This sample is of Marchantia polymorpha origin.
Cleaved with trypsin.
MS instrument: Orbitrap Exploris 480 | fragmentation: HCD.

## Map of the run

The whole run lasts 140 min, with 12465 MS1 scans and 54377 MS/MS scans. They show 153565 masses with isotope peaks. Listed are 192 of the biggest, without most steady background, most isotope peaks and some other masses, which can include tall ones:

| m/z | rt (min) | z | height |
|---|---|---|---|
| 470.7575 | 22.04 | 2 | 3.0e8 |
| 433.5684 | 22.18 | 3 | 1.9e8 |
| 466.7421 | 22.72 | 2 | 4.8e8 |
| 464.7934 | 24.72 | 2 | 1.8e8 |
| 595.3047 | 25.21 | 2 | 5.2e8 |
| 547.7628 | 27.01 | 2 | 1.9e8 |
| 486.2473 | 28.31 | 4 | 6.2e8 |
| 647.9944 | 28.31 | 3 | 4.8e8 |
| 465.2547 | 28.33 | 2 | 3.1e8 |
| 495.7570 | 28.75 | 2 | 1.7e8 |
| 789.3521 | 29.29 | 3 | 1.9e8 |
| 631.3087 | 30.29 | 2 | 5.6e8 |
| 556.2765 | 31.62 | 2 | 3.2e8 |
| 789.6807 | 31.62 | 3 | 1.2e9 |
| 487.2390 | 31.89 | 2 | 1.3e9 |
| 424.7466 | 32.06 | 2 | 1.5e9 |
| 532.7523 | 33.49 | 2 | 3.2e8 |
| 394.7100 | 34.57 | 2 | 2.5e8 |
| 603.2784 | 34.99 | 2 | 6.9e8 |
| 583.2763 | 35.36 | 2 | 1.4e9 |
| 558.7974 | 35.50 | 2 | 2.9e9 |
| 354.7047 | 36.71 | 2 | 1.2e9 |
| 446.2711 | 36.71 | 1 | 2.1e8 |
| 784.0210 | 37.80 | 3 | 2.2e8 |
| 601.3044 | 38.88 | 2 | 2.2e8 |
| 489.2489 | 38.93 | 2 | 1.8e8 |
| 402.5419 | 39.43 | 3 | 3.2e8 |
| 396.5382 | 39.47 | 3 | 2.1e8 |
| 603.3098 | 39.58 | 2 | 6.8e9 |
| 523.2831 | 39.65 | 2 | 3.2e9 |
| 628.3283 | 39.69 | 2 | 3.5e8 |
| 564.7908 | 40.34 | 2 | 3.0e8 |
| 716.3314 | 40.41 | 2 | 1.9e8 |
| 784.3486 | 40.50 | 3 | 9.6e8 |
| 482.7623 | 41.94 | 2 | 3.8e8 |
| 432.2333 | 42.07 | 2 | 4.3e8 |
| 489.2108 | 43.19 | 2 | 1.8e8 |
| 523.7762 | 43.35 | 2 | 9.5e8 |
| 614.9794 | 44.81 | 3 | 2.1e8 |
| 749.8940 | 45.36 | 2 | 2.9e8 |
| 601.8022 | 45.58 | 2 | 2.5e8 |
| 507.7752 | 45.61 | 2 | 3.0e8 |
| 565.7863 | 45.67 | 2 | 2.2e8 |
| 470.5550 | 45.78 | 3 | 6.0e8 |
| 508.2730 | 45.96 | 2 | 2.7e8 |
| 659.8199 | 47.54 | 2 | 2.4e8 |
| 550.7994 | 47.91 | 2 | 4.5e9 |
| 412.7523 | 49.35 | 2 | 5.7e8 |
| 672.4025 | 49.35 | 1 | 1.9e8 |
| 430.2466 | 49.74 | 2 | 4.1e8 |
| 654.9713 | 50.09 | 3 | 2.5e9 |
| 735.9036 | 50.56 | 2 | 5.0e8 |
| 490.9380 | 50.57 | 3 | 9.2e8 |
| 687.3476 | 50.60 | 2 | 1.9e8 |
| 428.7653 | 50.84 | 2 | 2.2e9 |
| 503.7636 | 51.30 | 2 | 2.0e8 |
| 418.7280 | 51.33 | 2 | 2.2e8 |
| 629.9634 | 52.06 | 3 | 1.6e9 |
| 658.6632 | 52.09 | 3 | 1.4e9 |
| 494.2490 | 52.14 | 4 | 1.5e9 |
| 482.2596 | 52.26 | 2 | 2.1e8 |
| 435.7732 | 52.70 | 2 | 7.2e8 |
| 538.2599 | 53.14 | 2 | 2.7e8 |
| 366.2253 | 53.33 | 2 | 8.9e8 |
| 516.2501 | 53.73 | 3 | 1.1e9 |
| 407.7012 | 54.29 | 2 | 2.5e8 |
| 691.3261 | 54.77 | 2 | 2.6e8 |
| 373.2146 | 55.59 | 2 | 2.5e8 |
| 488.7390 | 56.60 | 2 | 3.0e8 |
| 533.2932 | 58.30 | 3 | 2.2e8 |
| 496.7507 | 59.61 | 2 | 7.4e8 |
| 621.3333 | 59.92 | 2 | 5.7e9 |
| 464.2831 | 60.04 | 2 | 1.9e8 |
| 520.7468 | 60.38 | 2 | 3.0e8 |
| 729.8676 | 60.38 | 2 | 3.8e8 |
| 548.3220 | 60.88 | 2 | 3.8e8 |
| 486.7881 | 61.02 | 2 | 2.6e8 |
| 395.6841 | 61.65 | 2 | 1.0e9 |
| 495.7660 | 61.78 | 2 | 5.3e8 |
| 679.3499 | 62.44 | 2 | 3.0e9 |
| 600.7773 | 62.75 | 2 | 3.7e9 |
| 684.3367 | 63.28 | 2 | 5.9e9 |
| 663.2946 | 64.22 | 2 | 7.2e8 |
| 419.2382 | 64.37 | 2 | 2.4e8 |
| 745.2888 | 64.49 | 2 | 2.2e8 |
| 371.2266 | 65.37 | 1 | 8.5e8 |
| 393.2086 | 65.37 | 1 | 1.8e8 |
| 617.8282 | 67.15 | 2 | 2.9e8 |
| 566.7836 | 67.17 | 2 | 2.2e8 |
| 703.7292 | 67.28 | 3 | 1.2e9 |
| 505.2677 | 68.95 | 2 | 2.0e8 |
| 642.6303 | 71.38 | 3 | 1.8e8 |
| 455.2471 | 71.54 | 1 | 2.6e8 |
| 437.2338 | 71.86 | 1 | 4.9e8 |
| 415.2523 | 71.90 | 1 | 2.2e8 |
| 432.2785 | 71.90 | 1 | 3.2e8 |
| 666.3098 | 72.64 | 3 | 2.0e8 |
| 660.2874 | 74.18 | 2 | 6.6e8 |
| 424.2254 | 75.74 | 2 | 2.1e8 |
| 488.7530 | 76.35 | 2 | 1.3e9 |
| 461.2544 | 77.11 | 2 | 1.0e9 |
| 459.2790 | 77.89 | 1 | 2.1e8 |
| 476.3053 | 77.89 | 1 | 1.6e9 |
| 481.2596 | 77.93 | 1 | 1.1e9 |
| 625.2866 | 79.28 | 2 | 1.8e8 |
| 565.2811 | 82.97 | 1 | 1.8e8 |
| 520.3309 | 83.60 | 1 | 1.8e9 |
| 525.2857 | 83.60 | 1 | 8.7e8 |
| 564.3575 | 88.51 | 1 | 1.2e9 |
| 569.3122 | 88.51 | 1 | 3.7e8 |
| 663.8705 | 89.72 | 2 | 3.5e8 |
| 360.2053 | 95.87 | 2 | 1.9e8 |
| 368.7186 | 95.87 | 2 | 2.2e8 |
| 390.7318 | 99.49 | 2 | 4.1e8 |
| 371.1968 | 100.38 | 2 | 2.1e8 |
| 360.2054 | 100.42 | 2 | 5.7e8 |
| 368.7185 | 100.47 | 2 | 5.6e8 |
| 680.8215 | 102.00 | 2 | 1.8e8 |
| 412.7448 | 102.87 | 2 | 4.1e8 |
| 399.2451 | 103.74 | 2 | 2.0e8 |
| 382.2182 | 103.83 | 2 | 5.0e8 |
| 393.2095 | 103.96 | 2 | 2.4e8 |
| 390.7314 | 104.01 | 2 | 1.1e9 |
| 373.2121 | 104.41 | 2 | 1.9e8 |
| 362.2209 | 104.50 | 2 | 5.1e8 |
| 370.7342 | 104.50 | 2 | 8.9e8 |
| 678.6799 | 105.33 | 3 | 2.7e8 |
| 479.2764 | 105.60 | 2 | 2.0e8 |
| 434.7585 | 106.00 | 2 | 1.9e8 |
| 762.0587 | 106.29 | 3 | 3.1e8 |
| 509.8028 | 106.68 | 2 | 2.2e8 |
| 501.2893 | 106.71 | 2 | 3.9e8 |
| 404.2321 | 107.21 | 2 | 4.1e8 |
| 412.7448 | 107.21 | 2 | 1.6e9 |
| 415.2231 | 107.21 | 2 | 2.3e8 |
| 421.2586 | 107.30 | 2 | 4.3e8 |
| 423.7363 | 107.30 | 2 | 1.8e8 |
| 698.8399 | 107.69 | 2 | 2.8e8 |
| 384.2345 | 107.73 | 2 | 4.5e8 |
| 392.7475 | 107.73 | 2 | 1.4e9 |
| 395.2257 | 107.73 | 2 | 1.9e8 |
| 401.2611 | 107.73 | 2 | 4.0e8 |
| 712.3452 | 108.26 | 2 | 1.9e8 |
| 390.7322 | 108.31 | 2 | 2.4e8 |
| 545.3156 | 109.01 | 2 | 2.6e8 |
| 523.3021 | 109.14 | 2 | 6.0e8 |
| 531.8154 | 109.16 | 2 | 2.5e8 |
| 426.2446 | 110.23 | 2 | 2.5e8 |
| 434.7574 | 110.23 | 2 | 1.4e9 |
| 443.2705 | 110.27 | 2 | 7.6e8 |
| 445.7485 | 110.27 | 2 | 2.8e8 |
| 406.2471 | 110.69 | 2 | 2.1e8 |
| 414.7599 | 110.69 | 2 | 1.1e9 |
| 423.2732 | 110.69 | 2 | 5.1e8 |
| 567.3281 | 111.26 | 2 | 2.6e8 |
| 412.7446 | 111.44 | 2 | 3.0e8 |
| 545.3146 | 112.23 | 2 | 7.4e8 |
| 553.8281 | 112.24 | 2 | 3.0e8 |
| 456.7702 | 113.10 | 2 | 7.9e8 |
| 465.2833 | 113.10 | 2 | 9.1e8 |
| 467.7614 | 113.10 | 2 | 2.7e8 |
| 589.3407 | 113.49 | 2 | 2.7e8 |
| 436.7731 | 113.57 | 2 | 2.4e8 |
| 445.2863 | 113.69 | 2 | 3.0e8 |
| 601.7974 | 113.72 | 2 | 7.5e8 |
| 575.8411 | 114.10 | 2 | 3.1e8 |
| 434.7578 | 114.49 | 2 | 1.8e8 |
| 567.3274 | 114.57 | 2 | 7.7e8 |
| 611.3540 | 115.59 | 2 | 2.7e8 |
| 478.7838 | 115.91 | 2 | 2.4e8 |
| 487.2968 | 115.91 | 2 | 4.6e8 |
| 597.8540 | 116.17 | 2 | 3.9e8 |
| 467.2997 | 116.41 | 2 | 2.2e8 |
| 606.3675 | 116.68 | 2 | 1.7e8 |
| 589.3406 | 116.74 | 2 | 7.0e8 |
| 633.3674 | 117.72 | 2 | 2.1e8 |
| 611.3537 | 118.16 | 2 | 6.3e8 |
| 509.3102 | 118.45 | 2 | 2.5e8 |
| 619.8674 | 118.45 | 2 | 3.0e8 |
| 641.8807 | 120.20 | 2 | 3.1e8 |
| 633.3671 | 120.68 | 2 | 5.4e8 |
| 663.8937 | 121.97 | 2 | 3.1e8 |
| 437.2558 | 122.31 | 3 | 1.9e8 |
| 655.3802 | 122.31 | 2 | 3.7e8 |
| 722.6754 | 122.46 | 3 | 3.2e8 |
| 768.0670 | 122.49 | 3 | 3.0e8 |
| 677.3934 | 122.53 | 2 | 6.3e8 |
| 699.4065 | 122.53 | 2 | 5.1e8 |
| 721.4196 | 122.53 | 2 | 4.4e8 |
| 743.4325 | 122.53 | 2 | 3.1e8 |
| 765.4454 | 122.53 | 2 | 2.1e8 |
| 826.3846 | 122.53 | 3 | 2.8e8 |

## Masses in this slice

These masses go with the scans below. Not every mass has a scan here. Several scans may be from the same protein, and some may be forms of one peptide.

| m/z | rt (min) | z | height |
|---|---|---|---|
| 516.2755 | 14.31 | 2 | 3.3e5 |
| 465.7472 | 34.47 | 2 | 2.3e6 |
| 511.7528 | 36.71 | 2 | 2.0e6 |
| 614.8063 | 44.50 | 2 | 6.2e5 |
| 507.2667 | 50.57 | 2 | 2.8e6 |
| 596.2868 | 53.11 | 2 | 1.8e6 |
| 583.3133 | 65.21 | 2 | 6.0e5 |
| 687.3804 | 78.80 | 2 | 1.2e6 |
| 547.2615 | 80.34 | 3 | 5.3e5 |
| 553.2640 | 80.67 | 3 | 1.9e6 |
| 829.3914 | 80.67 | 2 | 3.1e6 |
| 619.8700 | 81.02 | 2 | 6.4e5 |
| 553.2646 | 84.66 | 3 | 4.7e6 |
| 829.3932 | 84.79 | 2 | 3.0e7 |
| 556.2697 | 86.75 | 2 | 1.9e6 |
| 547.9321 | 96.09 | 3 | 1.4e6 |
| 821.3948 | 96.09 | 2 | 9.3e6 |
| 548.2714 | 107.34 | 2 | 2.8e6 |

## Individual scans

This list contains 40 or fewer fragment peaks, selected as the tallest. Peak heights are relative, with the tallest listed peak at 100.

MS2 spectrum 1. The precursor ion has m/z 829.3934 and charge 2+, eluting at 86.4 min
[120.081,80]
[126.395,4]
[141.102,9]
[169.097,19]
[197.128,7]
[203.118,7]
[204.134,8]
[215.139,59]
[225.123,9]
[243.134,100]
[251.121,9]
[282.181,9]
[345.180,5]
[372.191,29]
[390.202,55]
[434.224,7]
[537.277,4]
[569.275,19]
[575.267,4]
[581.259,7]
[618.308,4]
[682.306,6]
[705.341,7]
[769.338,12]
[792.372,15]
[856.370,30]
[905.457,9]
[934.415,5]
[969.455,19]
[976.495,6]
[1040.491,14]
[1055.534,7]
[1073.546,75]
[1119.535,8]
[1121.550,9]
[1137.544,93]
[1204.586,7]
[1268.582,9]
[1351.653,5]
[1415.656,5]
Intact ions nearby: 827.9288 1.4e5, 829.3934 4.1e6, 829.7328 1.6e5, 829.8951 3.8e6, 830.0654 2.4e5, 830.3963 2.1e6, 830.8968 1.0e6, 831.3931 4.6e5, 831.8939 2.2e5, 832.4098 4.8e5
Peak labels: 204.134 is y2 +GK | 434.224 is y4 +TE | 581.259 is y5 +M(ox) | 682.306 is y6 +T | 769.338 is y7 +S | 856.370 is y8 +S | 969.455 is y9 +L | 1040.491 is y10 +A | 1137.544 is y11 +P | 569.275 is y11(2+) | 1268.582 is y12 +M | 1415.656 is y13 +F | 243.134 is b2 +EI | 390.202 is b3 +F | 618.308 is y6-64 | 705.341 is y7-64 | 792.372 is y8-64 | 905.457 is y9-64 | 976.495 is y10-64 | 1073.546 is y11-64 | 1119.535 is y11-18 | 537.277 is y11-64(2+) | 1204.586 is y12-64 | 1351.653 is y13-64 | 225.123 is b2-18 | 372.191 is b3-18 | 215.139 is a2 | 141.102 is int(PA-28) | 169.097 is int(PA) | 282.181 is int(PAL) | 120.081 is imm. F
Peptide call: EIFMPALSSTM(ox)TEGK
Conf.: high, 99%
From: Dihydrolipoamide acetyltransferase component of pyruvate dehydrogenase complex (AXG93_2190s1000, A0A176WGC8)

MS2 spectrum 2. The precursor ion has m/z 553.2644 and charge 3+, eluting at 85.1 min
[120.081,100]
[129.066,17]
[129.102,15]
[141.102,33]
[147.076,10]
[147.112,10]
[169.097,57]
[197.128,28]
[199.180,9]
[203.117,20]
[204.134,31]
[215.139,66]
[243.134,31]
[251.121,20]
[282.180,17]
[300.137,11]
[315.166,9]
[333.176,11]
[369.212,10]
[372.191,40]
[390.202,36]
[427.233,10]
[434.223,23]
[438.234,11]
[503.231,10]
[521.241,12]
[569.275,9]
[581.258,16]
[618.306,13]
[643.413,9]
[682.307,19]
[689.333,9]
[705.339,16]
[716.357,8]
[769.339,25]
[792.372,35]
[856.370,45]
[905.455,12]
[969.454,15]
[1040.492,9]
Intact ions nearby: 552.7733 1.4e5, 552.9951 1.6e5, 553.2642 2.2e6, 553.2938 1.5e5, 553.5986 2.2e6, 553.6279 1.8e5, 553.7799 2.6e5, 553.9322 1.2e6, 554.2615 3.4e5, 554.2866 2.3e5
The same neutral mass as scan 1, at another charge. The peaks in common include scan 1's y4, y5, y6, y7, y8, y9, y10 and y11(2+).
Peak labels: 147.112 is y1 +K | 204.134 is y2 +G | 333.176 is y3 +E | 434.223 is y4 +T | 581.258 is y5 +M(ox) | 682.307 is y6 +T | 769.339 is y7 +S | 856.370 is y8 +S | 969.454 is y9 +L | 1040.492 is y10 +A | 569.275 is y11(2+) +P | 243.134 is b2 +EI | 390.202 is b3 +F | 521.241 is b4 +M | 689.333 is b6 +PA | 129.102 is y1-18 | 315.166 is y3-18 | 618.306 is y6-64 | 705.339 is y7-64 | 792.372 is y8-64 | 905.455 is y9-64 | 372.191 is b3-18 | 503.231 is b4-18 | 215.139 is a2 | 141.102 is int(PA-28) | 169.097 is int(PA) | 282.180 is int(PAL) | 300.137 is int(MPA) | 369.212 is int(PALS) | 120.081 is imm. F
Peptide call: EIFMPALSSTM(ox)TEGK
Conf.: high, 99%
From: Dihydrolipoamide acetyltransferase component of pyruvate dehydrogenase complex (AXG93_2190s1000, A0A176WGC8)

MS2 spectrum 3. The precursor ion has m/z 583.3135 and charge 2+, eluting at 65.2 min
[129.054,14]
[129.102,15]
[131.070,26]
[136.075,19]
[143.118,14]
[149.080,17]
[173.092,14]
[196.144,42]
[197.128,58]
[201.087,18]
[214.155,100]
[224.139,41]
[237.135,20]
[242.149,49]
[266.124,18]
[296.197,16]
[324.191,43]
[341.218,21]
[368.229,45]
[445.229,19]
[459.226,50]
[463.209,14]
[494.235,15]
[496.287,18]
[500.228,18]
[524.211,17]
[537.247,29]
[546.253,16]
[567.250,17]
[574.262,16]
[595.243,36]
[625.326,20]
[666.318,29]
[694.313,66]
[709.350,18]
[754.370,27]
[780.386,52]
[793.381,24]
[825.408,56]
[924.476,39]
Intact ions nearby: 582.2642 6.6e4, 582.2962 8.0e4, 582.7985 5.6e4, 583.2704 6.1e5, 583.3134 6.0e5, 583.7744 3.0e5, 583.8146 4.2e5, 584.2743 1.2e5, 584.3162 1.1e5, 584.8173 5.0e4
Peak labels: 368.229 is y3 +HVL | 496.287 is y5 +GA | 625.326 is y6 +E | 754.370 is y7 +E | 825.408 is y8 +A | 924.476 is y9 +V | 242.149 is b2 +QL | 341.218 is b3 +V | 224.139 is b2-18 | 324.191 is b3-17 | 709.350 is b7-18 | 780.386 is b8-18 | 459.226 is b9-18(2+) | 214.155 is a2 | 173.092 is int(AE-28) | 201.087 is int(AE) | 237.135 is int(HV) | 266.124 is int(GAH)
Peptide call: QLVAEEGAHVL
Conf.: high, 99%
From: RING-type E3 ubiquitin transferase (AXG93_4876s1120, A0A176WDT8)

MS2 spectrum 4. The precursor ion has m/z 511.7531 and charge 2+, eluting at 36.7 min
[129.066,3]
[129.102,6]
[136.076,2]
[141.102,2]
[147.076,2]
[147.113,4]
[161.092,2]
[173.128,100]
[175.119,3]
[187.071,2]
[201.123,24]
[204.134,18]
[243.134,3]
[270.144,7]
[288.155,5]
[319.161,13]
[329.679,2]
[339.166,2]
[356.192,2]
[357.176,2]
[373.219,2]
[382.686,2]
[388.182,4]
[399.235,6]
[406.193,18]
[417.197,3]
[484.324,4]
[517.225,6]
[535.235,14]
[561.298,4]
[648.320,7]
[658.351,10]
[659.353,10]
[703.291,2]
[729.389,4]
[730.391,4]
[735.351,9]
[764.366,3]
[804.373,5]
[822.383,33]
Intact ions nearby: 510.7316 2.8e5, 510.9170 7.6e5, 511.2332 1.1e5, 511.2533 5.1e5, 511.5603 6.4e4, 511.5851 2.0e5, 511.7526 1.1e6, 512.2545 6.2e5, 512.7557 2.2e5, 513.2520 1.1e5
Peak labels: 147.113 is y1 +K | 204.134 is y2 +G | 319.161 is y3 +N(deam) | 406.193 is y4 +S | 535.235 is y5 +E | 648.320 is y6 +I | 735.351 is y7 +S | 822.383 is y8 +S | 201.123 is b2 +SL | 288.155 is b3 +S | 129.102 is y1-18 | 388.182 is y4-18 | 517.225 is y5-18 | 804.373 is y8-18 | 270.144 is b3-18 | 357.176 is b4-18 | 173.128 is a2 | 243.134 is int(IE) | 417.197 is int(SSIE)
Peptide call: SLSSIESN(deam)GK
Conf.: high, 99%
From: RING-type E3 ubiquitin transferase (AXG93_4876s1120, A0A176WDT8)

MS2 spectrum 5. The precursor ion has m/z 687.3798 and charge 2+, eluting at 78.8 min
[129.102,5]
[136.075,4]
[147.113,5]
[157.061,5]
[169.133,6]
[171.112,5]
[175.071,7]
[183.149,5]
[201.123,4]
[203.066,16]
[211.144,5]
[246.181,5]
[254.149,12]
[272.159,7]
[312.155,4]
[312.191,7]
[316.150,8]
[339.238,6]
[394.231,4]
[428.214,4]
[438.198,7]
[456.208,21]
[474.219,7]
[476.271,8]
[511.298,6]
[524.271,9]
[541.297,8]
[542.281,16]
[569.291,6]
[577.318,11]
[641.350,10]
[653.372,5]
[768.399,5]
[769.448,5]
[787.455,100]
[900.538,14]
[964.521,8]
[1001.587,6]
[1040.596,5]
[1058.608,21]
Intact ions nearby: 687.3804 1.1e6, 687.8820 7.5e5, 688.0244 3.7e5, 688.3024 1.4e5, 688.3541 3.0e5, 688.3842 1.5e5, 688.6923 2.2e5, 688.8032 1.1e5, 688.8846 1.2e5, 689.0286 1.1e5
Peak labels: 147.113 is y1 +K | 246.181 is y2 +V | 476.271 is y4 +TE | 577.318 is y5 +T | 787.455 is y7 +PL | 394.231 is y7(2+) | 900.538 is y8 +I | 1001.587 is y9 +T | 1058.608 is y10 +G | 203.066 is b2 +SD | 316.150 is b3 +L | 474.219 is b5 +GT | 129.102 is y1-18 | 769.448 is y7-18 | 1040.596 is y10-18 | 456.208 is b5-18 | 569.291 is b6-18 | 175.071 is a2 | 171.112 is int(LG) | 183.149 is int(IP-28) | 211.144 is int(IP) | 254.149 is int(LGT-18) | 272.159 is int(LGT) | 312.191 is int(TIP) | 542.281 is int(PLTTE) | 641.350 is int(PLTTEV)
Peptide call: SDLGTIPLTTEVK
Conf.: high, 99%
From: RING-type E3 ubiquitin transferase (AXG93_4876s1120, A0A176WDT8)

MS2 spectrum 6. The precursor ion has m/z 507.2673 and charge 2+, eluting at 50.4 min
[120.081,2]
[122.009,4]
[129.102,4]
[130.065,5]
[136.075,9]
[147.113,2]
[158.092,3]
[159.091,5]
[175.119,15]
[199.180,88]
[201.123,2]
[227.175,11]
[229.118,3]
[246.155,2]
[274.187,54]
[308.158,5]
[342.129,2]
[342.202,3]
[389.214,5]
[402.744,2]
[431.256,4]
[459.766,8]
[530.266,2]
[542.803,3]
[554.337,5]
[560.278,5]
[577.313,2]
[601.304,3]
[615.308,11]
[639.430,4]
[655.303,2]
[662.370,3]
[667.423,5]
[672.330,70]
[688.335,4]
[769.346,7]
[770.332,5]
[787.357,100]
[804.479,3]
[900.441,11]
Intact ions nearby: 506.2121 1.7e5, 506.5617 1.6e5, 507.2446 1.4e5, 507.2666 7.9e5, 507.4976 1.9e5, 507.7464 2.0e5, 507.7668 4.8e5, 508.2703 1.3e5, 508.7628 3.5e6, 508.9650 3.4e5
Peak labels: 175.119 is y1 +R | 274.187 is y2 +V | 389.214 is y3 +D | 615.308 is y5 +PE | 308.158 is y5(2+) | 672.330 is y6 +G | 787.357 is y7 +D | 900.441 is y8 +I | 227.175 is b2 +LI | 342.202 is b3 +D | 158.092 is y1-17 | 655.303 is y6-17 | 769.346 is y7-18 | 770.332 is y7-17 | 199.180 is a2 | 201.123 is int(ID-28) | 229.118 is int(ID) | 342.129 is int(PED)
Peptide call: LIDGPEDVR
Conf.: high, 99%
From: RING-type E3 ubiquitin transferase (AXG93_4876s1120, A0A176WDT8)

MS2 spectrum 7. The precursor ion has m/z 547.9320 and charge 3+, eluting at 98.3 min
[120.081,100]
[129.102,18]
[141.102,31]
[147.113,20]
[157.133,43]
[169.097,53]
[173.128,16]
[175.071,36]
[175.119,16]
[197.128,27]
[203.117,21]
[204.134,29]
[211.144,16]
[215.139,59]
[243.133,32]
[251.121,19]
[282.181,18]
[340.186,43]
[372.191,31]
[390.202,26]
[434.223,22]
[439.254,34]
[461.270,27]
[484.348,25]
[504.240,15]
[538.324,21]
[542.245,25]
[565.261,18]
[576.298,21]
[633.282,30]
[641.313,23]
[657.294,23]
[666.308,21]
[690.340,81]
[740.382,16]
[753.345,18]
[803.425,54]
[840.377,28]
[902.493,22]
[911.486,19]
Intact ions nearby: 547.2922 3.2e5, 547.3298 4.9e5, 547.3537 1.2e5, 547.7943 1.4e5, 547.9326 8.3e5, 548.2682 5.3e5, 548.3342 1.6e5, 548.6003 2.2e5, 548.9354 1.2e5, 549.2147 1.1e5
Compared with scan 2, the neutral mass is about 16.00 Da lighter. Shared peaks include that scan's b2, b3, y1, y2 and y4. Moved by the same mass: that scan's y5 to 565.261, y6 to 666.308, y7 to 753.345, y8 to 840.377.
Peak labels: 147.113 is y1 +K | 204.134 is y2 +G | 434.223 is y4 +TE | 565.261 is y5 +M | 666.308 is y6 +T | 753.345 is y7 +S | 840.377 is y8 +S | 243.133 is b2 +EI | 390.202 is b3 +F | 129.102 is y1-18 | 504.240 is y10-17(2+) | 372.191 is b3-18 | 215.139 is a2 | 282.181 is int(PAL) | 120.081 is imm. F
Peptide call: EIFMPALSSTMTEGK
Conf.: high, 99%
From: Dihydrolipoamide acetyltransferase component of pyruvate dehydrogenase complex (AXG93_2190s1000, A0A176WGC8)
Probably mixed in: DSPLEVVVINDTGGVK (3+), giving 461.270 is y5 | 542.245 is b5 | 576.298 is y6 | 641.313 is b6 | 690.340 is y7 | 740.382 is b7 | 803.425 is y8 | 902.493 is y9

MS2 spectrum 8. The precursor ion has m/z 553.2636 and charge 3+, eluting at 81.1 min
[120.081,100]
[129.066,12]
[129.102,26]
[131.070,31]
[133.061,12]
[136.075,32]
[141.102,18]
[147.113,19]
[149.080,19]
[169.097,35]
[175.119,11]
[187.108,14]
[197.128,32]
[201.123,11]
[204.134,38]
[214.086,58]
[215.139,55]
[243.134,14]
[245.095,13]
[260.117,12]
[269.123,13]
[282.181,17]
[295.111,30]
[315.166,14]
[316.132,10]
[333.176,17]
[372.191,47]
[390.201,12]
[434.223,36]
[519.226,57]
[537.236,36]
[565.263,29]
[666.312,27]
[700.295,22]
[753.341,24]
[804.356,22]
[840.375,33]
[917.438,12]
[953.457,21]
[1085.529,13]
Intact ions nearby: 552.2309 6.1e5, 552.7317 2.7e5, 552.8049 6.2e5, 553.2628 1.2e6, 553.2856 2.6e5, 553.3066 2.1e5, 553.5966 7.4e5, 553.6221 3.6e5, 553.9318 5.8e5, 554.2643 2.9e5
Same precursor as scan 2, but 4 min earlier. A modification may sit on another residue here, which would move the fragments between the two sites. Shared peaks include that scan's b2, b3, y1, y2, y3 and y4.
Peak labels: 147.113 is y1 +K | 204.134 is y2 +G | 333.176 is y3 +E | 434.223 is y4 +T | 565.263 is y5 +M | 666.312 is y6 +T | 753.341 is y7 +S | 840.375 is y8 +S | 953.457 is y9 +L | 243.134 is b2 +EI | 390.201 is b3 +F | 537.236 is b4 +M(ox) | 129.102 is y1-18 | 187.108 is y2-17 | 315.166 is y3-18 | 372.191 is b3-18 | 519.226 is b4-18 | 215.139 is a2 | 141.102 is int(PA-28) | 169.097 is int(PA) | 201.123 is int(LS) | 245.095 is int(M(ox)P) | 282.181 is int(PAL) | 295.111 is int(FM(ox)) | 316.132 is int(M(ox)PA) | 120.081 is imm. F
Peptide call: EIFM(ox)PALSSTMTEGK
Conf.: high, 99%
From: Dihydrolipoamide acetyltransferase component of pyruvate dehydrogenase complex (AXG93_2190s1000, A0A176WGC8)

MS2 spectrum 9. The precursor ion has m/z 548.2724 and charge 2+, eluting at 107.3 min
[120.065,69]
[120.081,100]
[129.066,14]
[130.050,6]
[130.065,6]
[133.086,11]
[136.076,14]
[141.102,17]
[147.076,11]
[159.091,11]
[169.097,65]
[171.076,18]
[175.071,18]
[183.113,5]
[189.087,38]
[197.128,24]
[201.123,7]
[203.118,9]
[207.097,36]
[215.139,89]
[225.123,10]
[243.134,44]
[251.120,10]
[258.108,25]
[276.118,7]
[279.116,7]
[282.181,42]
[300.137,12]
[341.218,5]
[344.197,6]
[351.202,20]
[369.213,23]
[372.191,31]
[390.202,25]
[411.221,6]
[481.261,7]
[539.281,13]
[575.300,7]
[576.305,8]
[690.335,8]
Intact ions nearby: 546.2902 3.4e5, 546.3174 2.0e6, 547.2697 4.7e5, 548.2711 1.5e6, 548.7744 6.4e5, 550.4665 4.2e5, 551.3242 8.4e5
Compared with scan 7, this peptide measures about 546.24 Da lighter. Shared peaks include scan 7's b2 and b3. Moved by the same mass: scan 7's y6 to 120.065 (y1 here), y7 to 207.097 (y2 here).
Peak labels: 120.065 is y1 +T | 207.097 is y2 +S | 575.300 is y6 | 243.134 is b2 +EI | 390.202 is b3 +F | 189.087 is y2-18 | 276.118 is y3-18 | 225.123 is b2-18 | 372.191 is b3-18 | 215.139 is a2 | 141.102 is int(PA-28) | 147.076 is int(SS-28) | 169.097 is int(PA) | 175.071 is int(SS) | 183.113 is int(LS-18) | 201.123 is int(LS) | 251.120 is int(FM-28) | 279.116 is int(FM) | 282.181 is int(PAL) | 300.137 is int(MPA) | 369.213 is int(PALS) | 120.081 is imm. F
Peptide call: EIFMPALSST
Conf.: high, 99%
From: Dihydrolipoamide acetyltransferase component of pyruvate dehydrogenase complex (AXG93_2190s1000, A0A176WGC8)

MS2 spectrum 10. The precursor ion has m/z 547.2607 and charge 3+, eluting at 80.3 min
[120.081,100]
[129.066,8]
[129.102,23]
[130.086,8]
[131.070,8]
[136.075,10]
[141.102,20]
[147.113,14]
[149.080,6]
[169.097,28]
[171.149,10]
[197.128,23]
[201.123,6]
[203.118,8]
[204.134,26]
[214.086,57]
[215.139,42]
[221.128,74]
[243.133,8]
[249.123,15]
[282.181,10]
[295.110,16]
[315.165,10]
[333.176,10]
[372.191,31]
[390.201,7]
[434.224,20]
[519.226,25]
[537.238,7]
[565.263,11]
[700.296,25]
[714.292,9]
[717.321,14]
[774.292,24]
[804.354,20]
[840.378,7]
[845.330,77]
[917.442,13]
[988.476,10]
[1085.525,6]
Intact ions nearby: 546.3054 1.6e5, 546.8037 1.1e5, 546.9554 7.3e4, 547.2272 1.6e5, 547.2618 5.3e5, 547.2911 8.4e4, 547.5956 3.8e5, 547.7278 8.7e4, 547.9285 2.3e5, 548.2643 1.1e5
Peak labels: 147.113 is y1 +K | 204.134 is y2 +G | 333.176 is y3 +E | 434.224 is y4 +T | 565.263 is y5 +M | 243.133 is b2 +EI | 390.201 is b3 +F | 537.238 is b4 +M(ox) | 129.102 is y1-18 | 130.086 is y1-17 | 315.165 is y3-18 | 717.321 is y7-18 | 804.354 is y8-18 | 917.442 is y9-18 | 988.476 is y10-18 | 1085.525 is y11-18 | 372.191 is b3-18 | 519.226 is b4-18 | 215.139 is a2 | 141.102 is int(PA-28) | 169.097 is int(PA) | 201.123 is int(LS) | 282.181 is int(PAL) | 295.110 is int(FM(ox)) | 120.081 is imm. F
Peptide call: EIFM(ox)PALSST(-h2o)MTEGK
Conf.: low, 50%
Also possible: EIFM(ox)PALSS(-h2o)TMTEGK, very low, 35%
The site of the modification is ambiguous.
From: Dihydrolipoamide acetyltransferase component of pyruvate dehydrogenase complex (AXG93_2190s1000, A0A176WGC8)

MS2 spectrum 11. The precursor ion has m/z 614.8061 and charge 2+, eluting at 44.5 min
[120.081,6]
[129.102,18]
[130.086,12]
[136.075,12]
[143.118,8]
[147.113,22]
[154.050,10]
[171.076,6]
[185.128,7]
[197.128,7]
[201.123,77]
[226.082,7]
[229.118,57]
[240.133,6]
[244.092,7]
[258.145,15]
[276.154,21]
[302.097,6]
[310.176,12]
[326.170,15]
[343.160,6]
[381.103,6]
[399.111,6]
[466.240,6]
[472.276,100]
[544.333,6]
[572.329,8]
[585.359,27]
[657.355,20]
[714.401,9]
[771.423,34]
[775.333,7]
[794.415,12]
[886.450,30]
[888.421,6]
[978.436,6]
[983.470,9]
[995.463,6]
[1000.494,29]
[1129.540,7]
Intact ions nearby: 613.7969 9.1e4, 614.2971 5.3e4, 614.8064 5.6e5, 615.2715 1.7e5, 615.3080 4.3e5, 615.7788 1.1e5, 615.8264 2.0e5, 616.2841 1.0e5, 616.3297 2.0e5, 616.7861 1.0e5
Peak labels: 147.113 is y1 +K | 276.154 is y2 +E | 472.276 is y4 +PV | 585.359 is y5 +L | 714.401 is y6 +E | 771.423 is y7 +G | 886.450 is y8 +N(deam) | 1000.494 is y9 +N | 1129.540 is y10 +E | 229.118 is b2 +VE | 343.160 is b3 +N | 129.102 is y1-18 | 130.086 is y1-17 | 258.145 is y2-18 | 983.470 is y9-17 | 201.123 is a2 | 197.128 is int(PV) | 226.082 is int(EN-18) | 244.092 is int(EN) | 302.097 is int(N(deam)GE) | 326.170 is int(PVE)
Peptide call: VENN(deam)GELPVEK
Conf.: high, 99%
From: IAA-alanine resistance protein 1 (Mp_1g09970, A0AAF6ANG9)

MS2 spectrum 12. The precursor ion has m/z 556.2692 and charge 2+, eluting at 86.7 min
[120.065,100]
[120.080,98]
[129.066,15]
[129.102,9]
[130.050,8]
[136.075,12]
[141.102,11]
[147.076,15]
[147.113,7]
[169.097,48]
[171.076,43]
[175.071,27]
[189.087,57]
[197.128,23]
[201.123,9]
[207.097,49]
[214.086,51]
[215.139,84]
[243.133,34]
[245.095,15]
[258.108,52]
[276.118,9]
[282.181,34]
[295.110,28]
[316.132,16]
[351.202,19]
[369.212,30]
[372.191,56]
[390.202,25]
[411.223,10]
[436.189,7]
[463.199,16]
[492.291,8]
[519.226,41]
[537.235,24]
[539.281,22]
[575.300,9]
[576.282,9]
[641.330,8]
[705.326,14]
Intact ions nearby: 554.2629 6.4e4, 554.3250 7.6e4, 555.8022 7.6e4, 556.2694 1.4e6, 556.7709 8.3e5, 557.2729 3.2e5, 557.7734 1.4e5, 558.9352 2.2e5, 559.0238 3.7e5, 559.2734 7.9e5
Against scan 9, this peptide measures about 15.99 Da heavier. The peaks in common include that scan's b2, b3, y1, y2 and y6.
Peak labels: 120.065 is y1 +T | 207.097 is y2 +S | 575.300 is y6 | 243.133 is b2 +EI | 390.202 is b3 +F | 537.235 is b4 +M(ox) | 705.326 is b6 +PA | 189.087 is y2-18 | 276.118 is y3-18 | 372.191 is b3-18 | 519.226 is b4-18 | 641.330 is b6-64 | 215.139 is a2 | 141.102 is int(PA-28) | 147.076 is int(SS-28) | 169.097 is int(PA) | 175.071 is int(SS) | 201.123 is int(LS) | 245.095 is int(M(ox)P) | 282.181 is int(PAL) | 295.110 is int(FM(ox)) | 316.132 is int(M(ox)PA) | 369.212 is int(PALS) | 463.199 is int(FM(ox)PA) | 120.080 is imm. F
Peptide call: EIFM(ox)PALSST
Conf.: high, 99%
From: Dihydrolipoamide acetyltransferase component of pyruvate dehydrogenase complex (AXG93_2190s1000, A0A176WGC8)

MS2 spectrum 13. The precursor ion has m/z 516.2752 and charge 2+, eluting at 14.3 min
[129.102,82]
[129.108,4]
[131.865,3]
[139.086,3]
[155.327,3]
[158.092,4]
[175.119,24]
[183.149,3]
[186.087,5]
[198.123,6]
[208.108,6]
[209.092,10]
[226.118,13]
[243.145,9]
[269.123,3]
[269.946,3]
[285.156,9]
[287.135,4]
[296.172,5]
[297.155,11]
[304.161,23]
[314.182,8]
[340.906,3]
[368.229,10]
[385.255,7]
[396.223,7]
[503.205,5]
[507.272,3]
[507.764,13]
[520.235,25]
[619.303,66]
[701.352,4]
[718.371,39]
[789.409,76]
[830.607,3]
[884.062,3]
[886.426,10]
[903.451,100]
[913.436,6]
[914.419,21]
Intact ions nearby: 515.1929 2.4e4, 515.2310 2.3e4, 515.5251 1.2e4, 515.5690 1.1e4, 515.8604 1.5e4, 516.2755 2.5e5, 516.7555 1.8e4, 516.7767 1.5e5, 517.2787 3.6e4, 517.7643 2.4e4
Peak labels: 175.119 is y1 +R | 304.161 is y2 +E | 520.235 is y4 +SE | 619.303 is y5 +V | 718.371 is y6 +V | 789.409 is y7 +A | 903.451 is y8 +N | 243.145 is b2 +KN | 314.182 is b3 +A | 158.092 is y1-17 | 287.135 is y2-17 | 503.205 is y4-17 | 701.352 is y6-17 | 886.426 is y8-17 | 226.118 is b2-17 | 296.172 is b3-18 | 297.155 is b3-17 | 396.223 is b4-17 | 198.123 is b4-18(2+) | 507.272 is prec-18(2+) | 507.764 is prec-17(2+) | 186.087 is int(NA) | 285.156 is int(NAV)
Peptide call: KNAVVSEER
Conf.: high, 99%
From: AAA+ ATPase domain-containing protein (AXG93_2528s1390, A0A176WQF9)

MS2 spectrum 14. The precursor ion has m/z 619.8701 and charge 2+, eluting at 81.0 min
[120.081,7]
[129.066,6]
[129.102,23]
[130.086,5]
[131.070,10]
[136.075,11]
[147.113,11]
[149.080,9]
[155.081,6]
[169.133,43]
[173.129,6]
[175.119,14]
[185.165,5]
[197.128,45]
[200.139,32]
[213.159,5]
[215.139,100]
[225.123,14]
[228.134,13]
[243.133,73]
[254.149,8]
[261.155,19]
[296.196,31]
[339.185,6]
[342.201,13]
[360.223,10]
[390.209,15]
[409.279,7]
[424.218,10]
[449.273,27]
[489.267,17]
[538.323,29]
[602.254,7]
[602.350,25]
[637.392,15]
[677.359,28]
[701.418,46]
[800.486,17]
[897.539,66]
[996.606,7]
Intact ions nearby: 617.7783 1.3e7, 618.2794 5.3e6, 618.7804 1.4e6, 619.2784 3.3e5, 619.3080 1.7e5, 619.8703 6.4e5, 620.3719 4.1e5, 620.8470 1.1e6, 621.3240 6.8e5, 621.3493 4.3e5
Peak labels: 147.113 is y1 +K | 261.155 is y2 +N | 360.223 is y3 +V | 489.267 is y4 +E | 602.350 is y5 +I | 701.418 is y6 +V | 800.486 is y7 +V | 897.539 is y8 +P | 449.273 is y8(2+) | 996.606 is y9 +V | 243.133 is b2 +EI | 342.201 is b3 +V | 538.323 is b5 +PV | 637.392 is b6 +V | 129.102 is y1-18 | 130.086 is y1-17 | 225.123 is b2-18 | 215.139 is a2 | 169.133 is int(VP-28) | 185.165 is int(IV-28) | 197.128 is int(VP) | 213.159 is int(IV) | 296.196 is int(VPV) | 409.279 is int(IVPV)
Peptide call: EIVPVVIEVNK
Conf.: high, 99%
From: RING-type E3 ubiquitin transferase (AXG93_4876s1120, A0A176WDT8)

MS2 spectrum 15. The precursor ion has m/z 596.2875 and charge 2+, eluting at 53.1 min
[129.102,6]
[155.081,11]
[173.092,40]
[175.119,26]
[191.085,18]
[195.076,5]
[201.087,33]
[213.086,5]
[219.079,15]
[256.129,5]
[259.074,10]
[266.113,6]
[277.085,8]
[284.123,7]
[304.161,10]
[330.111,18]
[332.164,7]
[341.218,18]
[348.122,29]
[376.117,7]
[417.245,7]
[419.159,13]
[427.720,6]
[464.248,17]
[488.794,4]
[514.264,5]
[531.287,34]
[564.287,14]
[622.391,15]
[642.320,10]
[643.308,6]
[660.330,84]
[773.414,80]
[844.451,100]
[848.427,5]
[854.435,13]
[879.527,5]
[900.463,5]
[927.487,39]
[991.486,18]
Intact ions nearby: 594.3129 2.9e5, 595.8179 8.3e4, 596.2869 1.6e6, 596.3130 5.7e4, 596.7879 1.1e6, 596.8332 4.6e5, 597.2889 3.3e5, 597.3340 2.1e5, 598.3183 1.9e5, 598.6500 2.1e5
Peak labels: 175.119 is y1 +R | 304.161 is y2 +E | 417.245 is y3 +L | 531.287 is y4 +N | 660.330 is y5 +E | 773.414 is y6 +L | 844.451 is y7 +A | 991.486 is y8 +M(ox) | 201.087 is b2 +AE | 348.122 is b3 +M(ox) | 419.159 is b4 +A | 514.264 is y4-17 | 642.320 is y5-18 | 643.308 is y5-17 | 927.487 is y8-64 | 284.123 is b3-64 | 330.111 is b3-18 | 173.092 is a2 | 564.287 is prec-64(2+) | 191.085 is int(M(ox)A-28) | 219.079 is int(M(ox)A) | 259.074 is int(EM(ox)-18) | 277.085 is int(EM(ox)) | 332.164 is int(M(ox)AL)
Peptide call: AEM(ox)ALENLER
Conf.: high, 99%
From: RING-type E3 ubiquitin transferase (AXG93_4876s1120, A0A176WDT8)

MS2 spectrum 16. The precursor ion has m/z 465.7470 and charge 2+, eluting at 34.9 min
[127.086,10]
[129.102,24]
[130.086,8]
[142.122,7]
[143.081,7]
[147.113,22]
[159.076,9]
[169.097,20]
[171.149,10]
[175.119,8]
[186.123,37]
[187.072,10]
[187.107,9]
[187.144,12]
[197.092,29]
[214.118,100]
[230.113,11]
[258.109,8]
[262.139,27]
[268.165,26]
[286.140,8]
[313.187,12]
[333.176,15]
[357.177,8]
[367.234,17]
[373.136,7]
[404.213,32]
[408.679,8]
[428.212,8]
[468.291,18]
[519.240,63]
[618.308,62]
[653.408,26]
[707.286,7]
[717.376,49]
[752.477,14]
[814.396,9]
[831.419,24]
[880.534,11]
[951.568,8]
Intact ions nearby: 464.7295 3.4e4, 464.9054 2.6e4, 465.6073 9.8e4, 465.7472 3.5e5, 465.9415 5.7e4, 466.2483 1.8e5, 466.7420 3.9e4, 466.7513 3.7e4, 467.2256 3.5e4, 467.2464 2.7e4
Peak labels: 147.113 is y1 +K | 262.139 is y2 +D | 333.176 is y3 +A | 404.213 is y4 +A | 519.240 is y5 +D | 618.308 is y6 +V | 717.376 is y7 +V | 831.419 is y8 +N | 214.118 is b2 +VN | 313.187 is b3 +V | 129.102 is y1-18 | 130.086 is y1-17 | 814.396 is y8-17 | 197.092 is b2-17 | 186.123 is a2 | 143.081 is int(AA) | 159.076 is int(DA-28) | 187.072 is int(DA) | 258.109 is int(DAA) | 286.140 is int(VDA) | 357.177 is int(VDAA) | 373.136 is int(DAAD) | 428.212 is int(NVVD)
Peptide call: VNVVDAADK
Conf.: high, 99%
From: Glutaredoxin domain-containing protein (AXG93_773s1130, A0A176WA22)

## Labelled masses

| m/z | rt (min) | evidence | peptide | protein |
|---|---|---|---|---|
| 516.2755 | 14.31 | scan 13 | KNAVVSEER | AAA+ ATPase domain-containing protein (A0A176WQF9) |
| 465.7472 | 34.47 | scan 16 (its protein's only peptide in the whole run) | VNVVDAADK | Glutaredoxin domain-containing protein (A0A176WA22) (rests on one peptide) |
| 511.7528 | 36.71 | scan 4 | SLSSIESN(deam)GK | RING-type E3 ubiquitin transferase (A0A176WDT8) |
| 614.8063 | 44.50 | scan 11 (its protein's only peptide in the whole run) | VENN(deam)GELPVEK | IAA-alanine resistance protein 1 (A0AAF6ANG9) (rests on one peptide) |
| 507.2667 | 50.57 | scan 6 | LIDGPEDVR | RING-type E3 ubiquitin transferase (A0A176WDT8) |
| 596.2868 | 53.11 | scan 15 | AEM(ox)ALENLER | RING-type E3 ubiquitin transferase (A0A176WDT8) |
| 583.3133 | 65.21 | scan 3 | QLVAEEGAHVL | RING-type E3 ubiquitin transferase (A0A176WDT8) |
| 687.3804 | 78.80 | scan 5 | SDLGTIPLTTEVK | RING-type E3 ubiquitin transferase (A0A176WDT8) |
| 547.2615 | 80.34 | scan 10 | EIFM(ox)PALSST(-h2o)MTEGK (site uncertain) | Dihydrolipoamide acetyltransferase component of pyruvate dehydrogenase complex (A0A176WGC8) |
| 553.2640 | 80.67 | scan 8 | EIFM(ox)PALSSTMTEGK | Dihydrolipoamide acetyltransferase component of pyruvate dehydrogenase complex (A0A176WGC8) |
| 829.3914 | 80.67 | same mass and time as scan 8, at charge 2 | EIFM(ox)PALSSTMTEGK | Dihydrolipoamide acetyltransferase component of pyruvate dehydrogenase complex (A0A176WGC8) |
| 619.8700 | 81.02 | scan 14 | EIVPVVIEVNK | RING-type E3 ubiquitin transferase (A0A176WDT8) |
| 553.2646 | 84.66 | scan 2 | EIFMPALSSTM(ox)TEGK | Dihydrolipoamide acetyltransferase component of pyruvate dehydrogenase complex (A0A176WGC8) |
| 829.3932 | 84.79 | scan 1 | EIFMPALSSTM(ox)TEGK | Dihydrolipoamide acetyltransferase component of pyruvate dehydrogenase complex (A0A176WGC8) |
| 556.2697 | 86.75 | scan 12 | EIFM(ox)PALSST | Dihydrolipoamide acetyltransferase component of pyruvate dehydrogenase complex (A0A176WGC8) |
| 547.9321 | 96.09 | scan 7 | EIFMPALSSTMTEGK | Dihydrolipoamide acetyltransferase component of pyruvate dehydrogenase complex (A0A176WGC8) |
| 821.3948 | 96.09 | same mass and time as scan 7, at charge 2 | EIFMPALSSTMTEGK | Dihydrolipoamide acetyltransferase component of pyruvate dehydrogenase complex (A0A176WGC8) |
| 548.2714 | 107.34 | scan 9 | EIFMPALSST | Dihydrolipoamide acetyltransferase component of pyruvate dehydrogenase complex (A0A176WGC8) |

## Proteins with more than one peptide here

- Scans 1, 2, 7, 8, 9, 10 and 12: 2 peptides of Dihydrolipoamide acetyltransferase component of pyruvate dehydrogenase complex (AXG93_2190s1000, A0A176WGC8). These scans cover residues 69-83 of its 514 residues.
- Scans 3, 4, 5, 6, 14 and 15: 6 peptides of RING-type E3 ubiquitin transferase (AXG93_4876s1120, A0A176WDT8). These scans cover residues 96-106, 530-539, 560-568, 573-596 and 617-626 of its 1093 residues.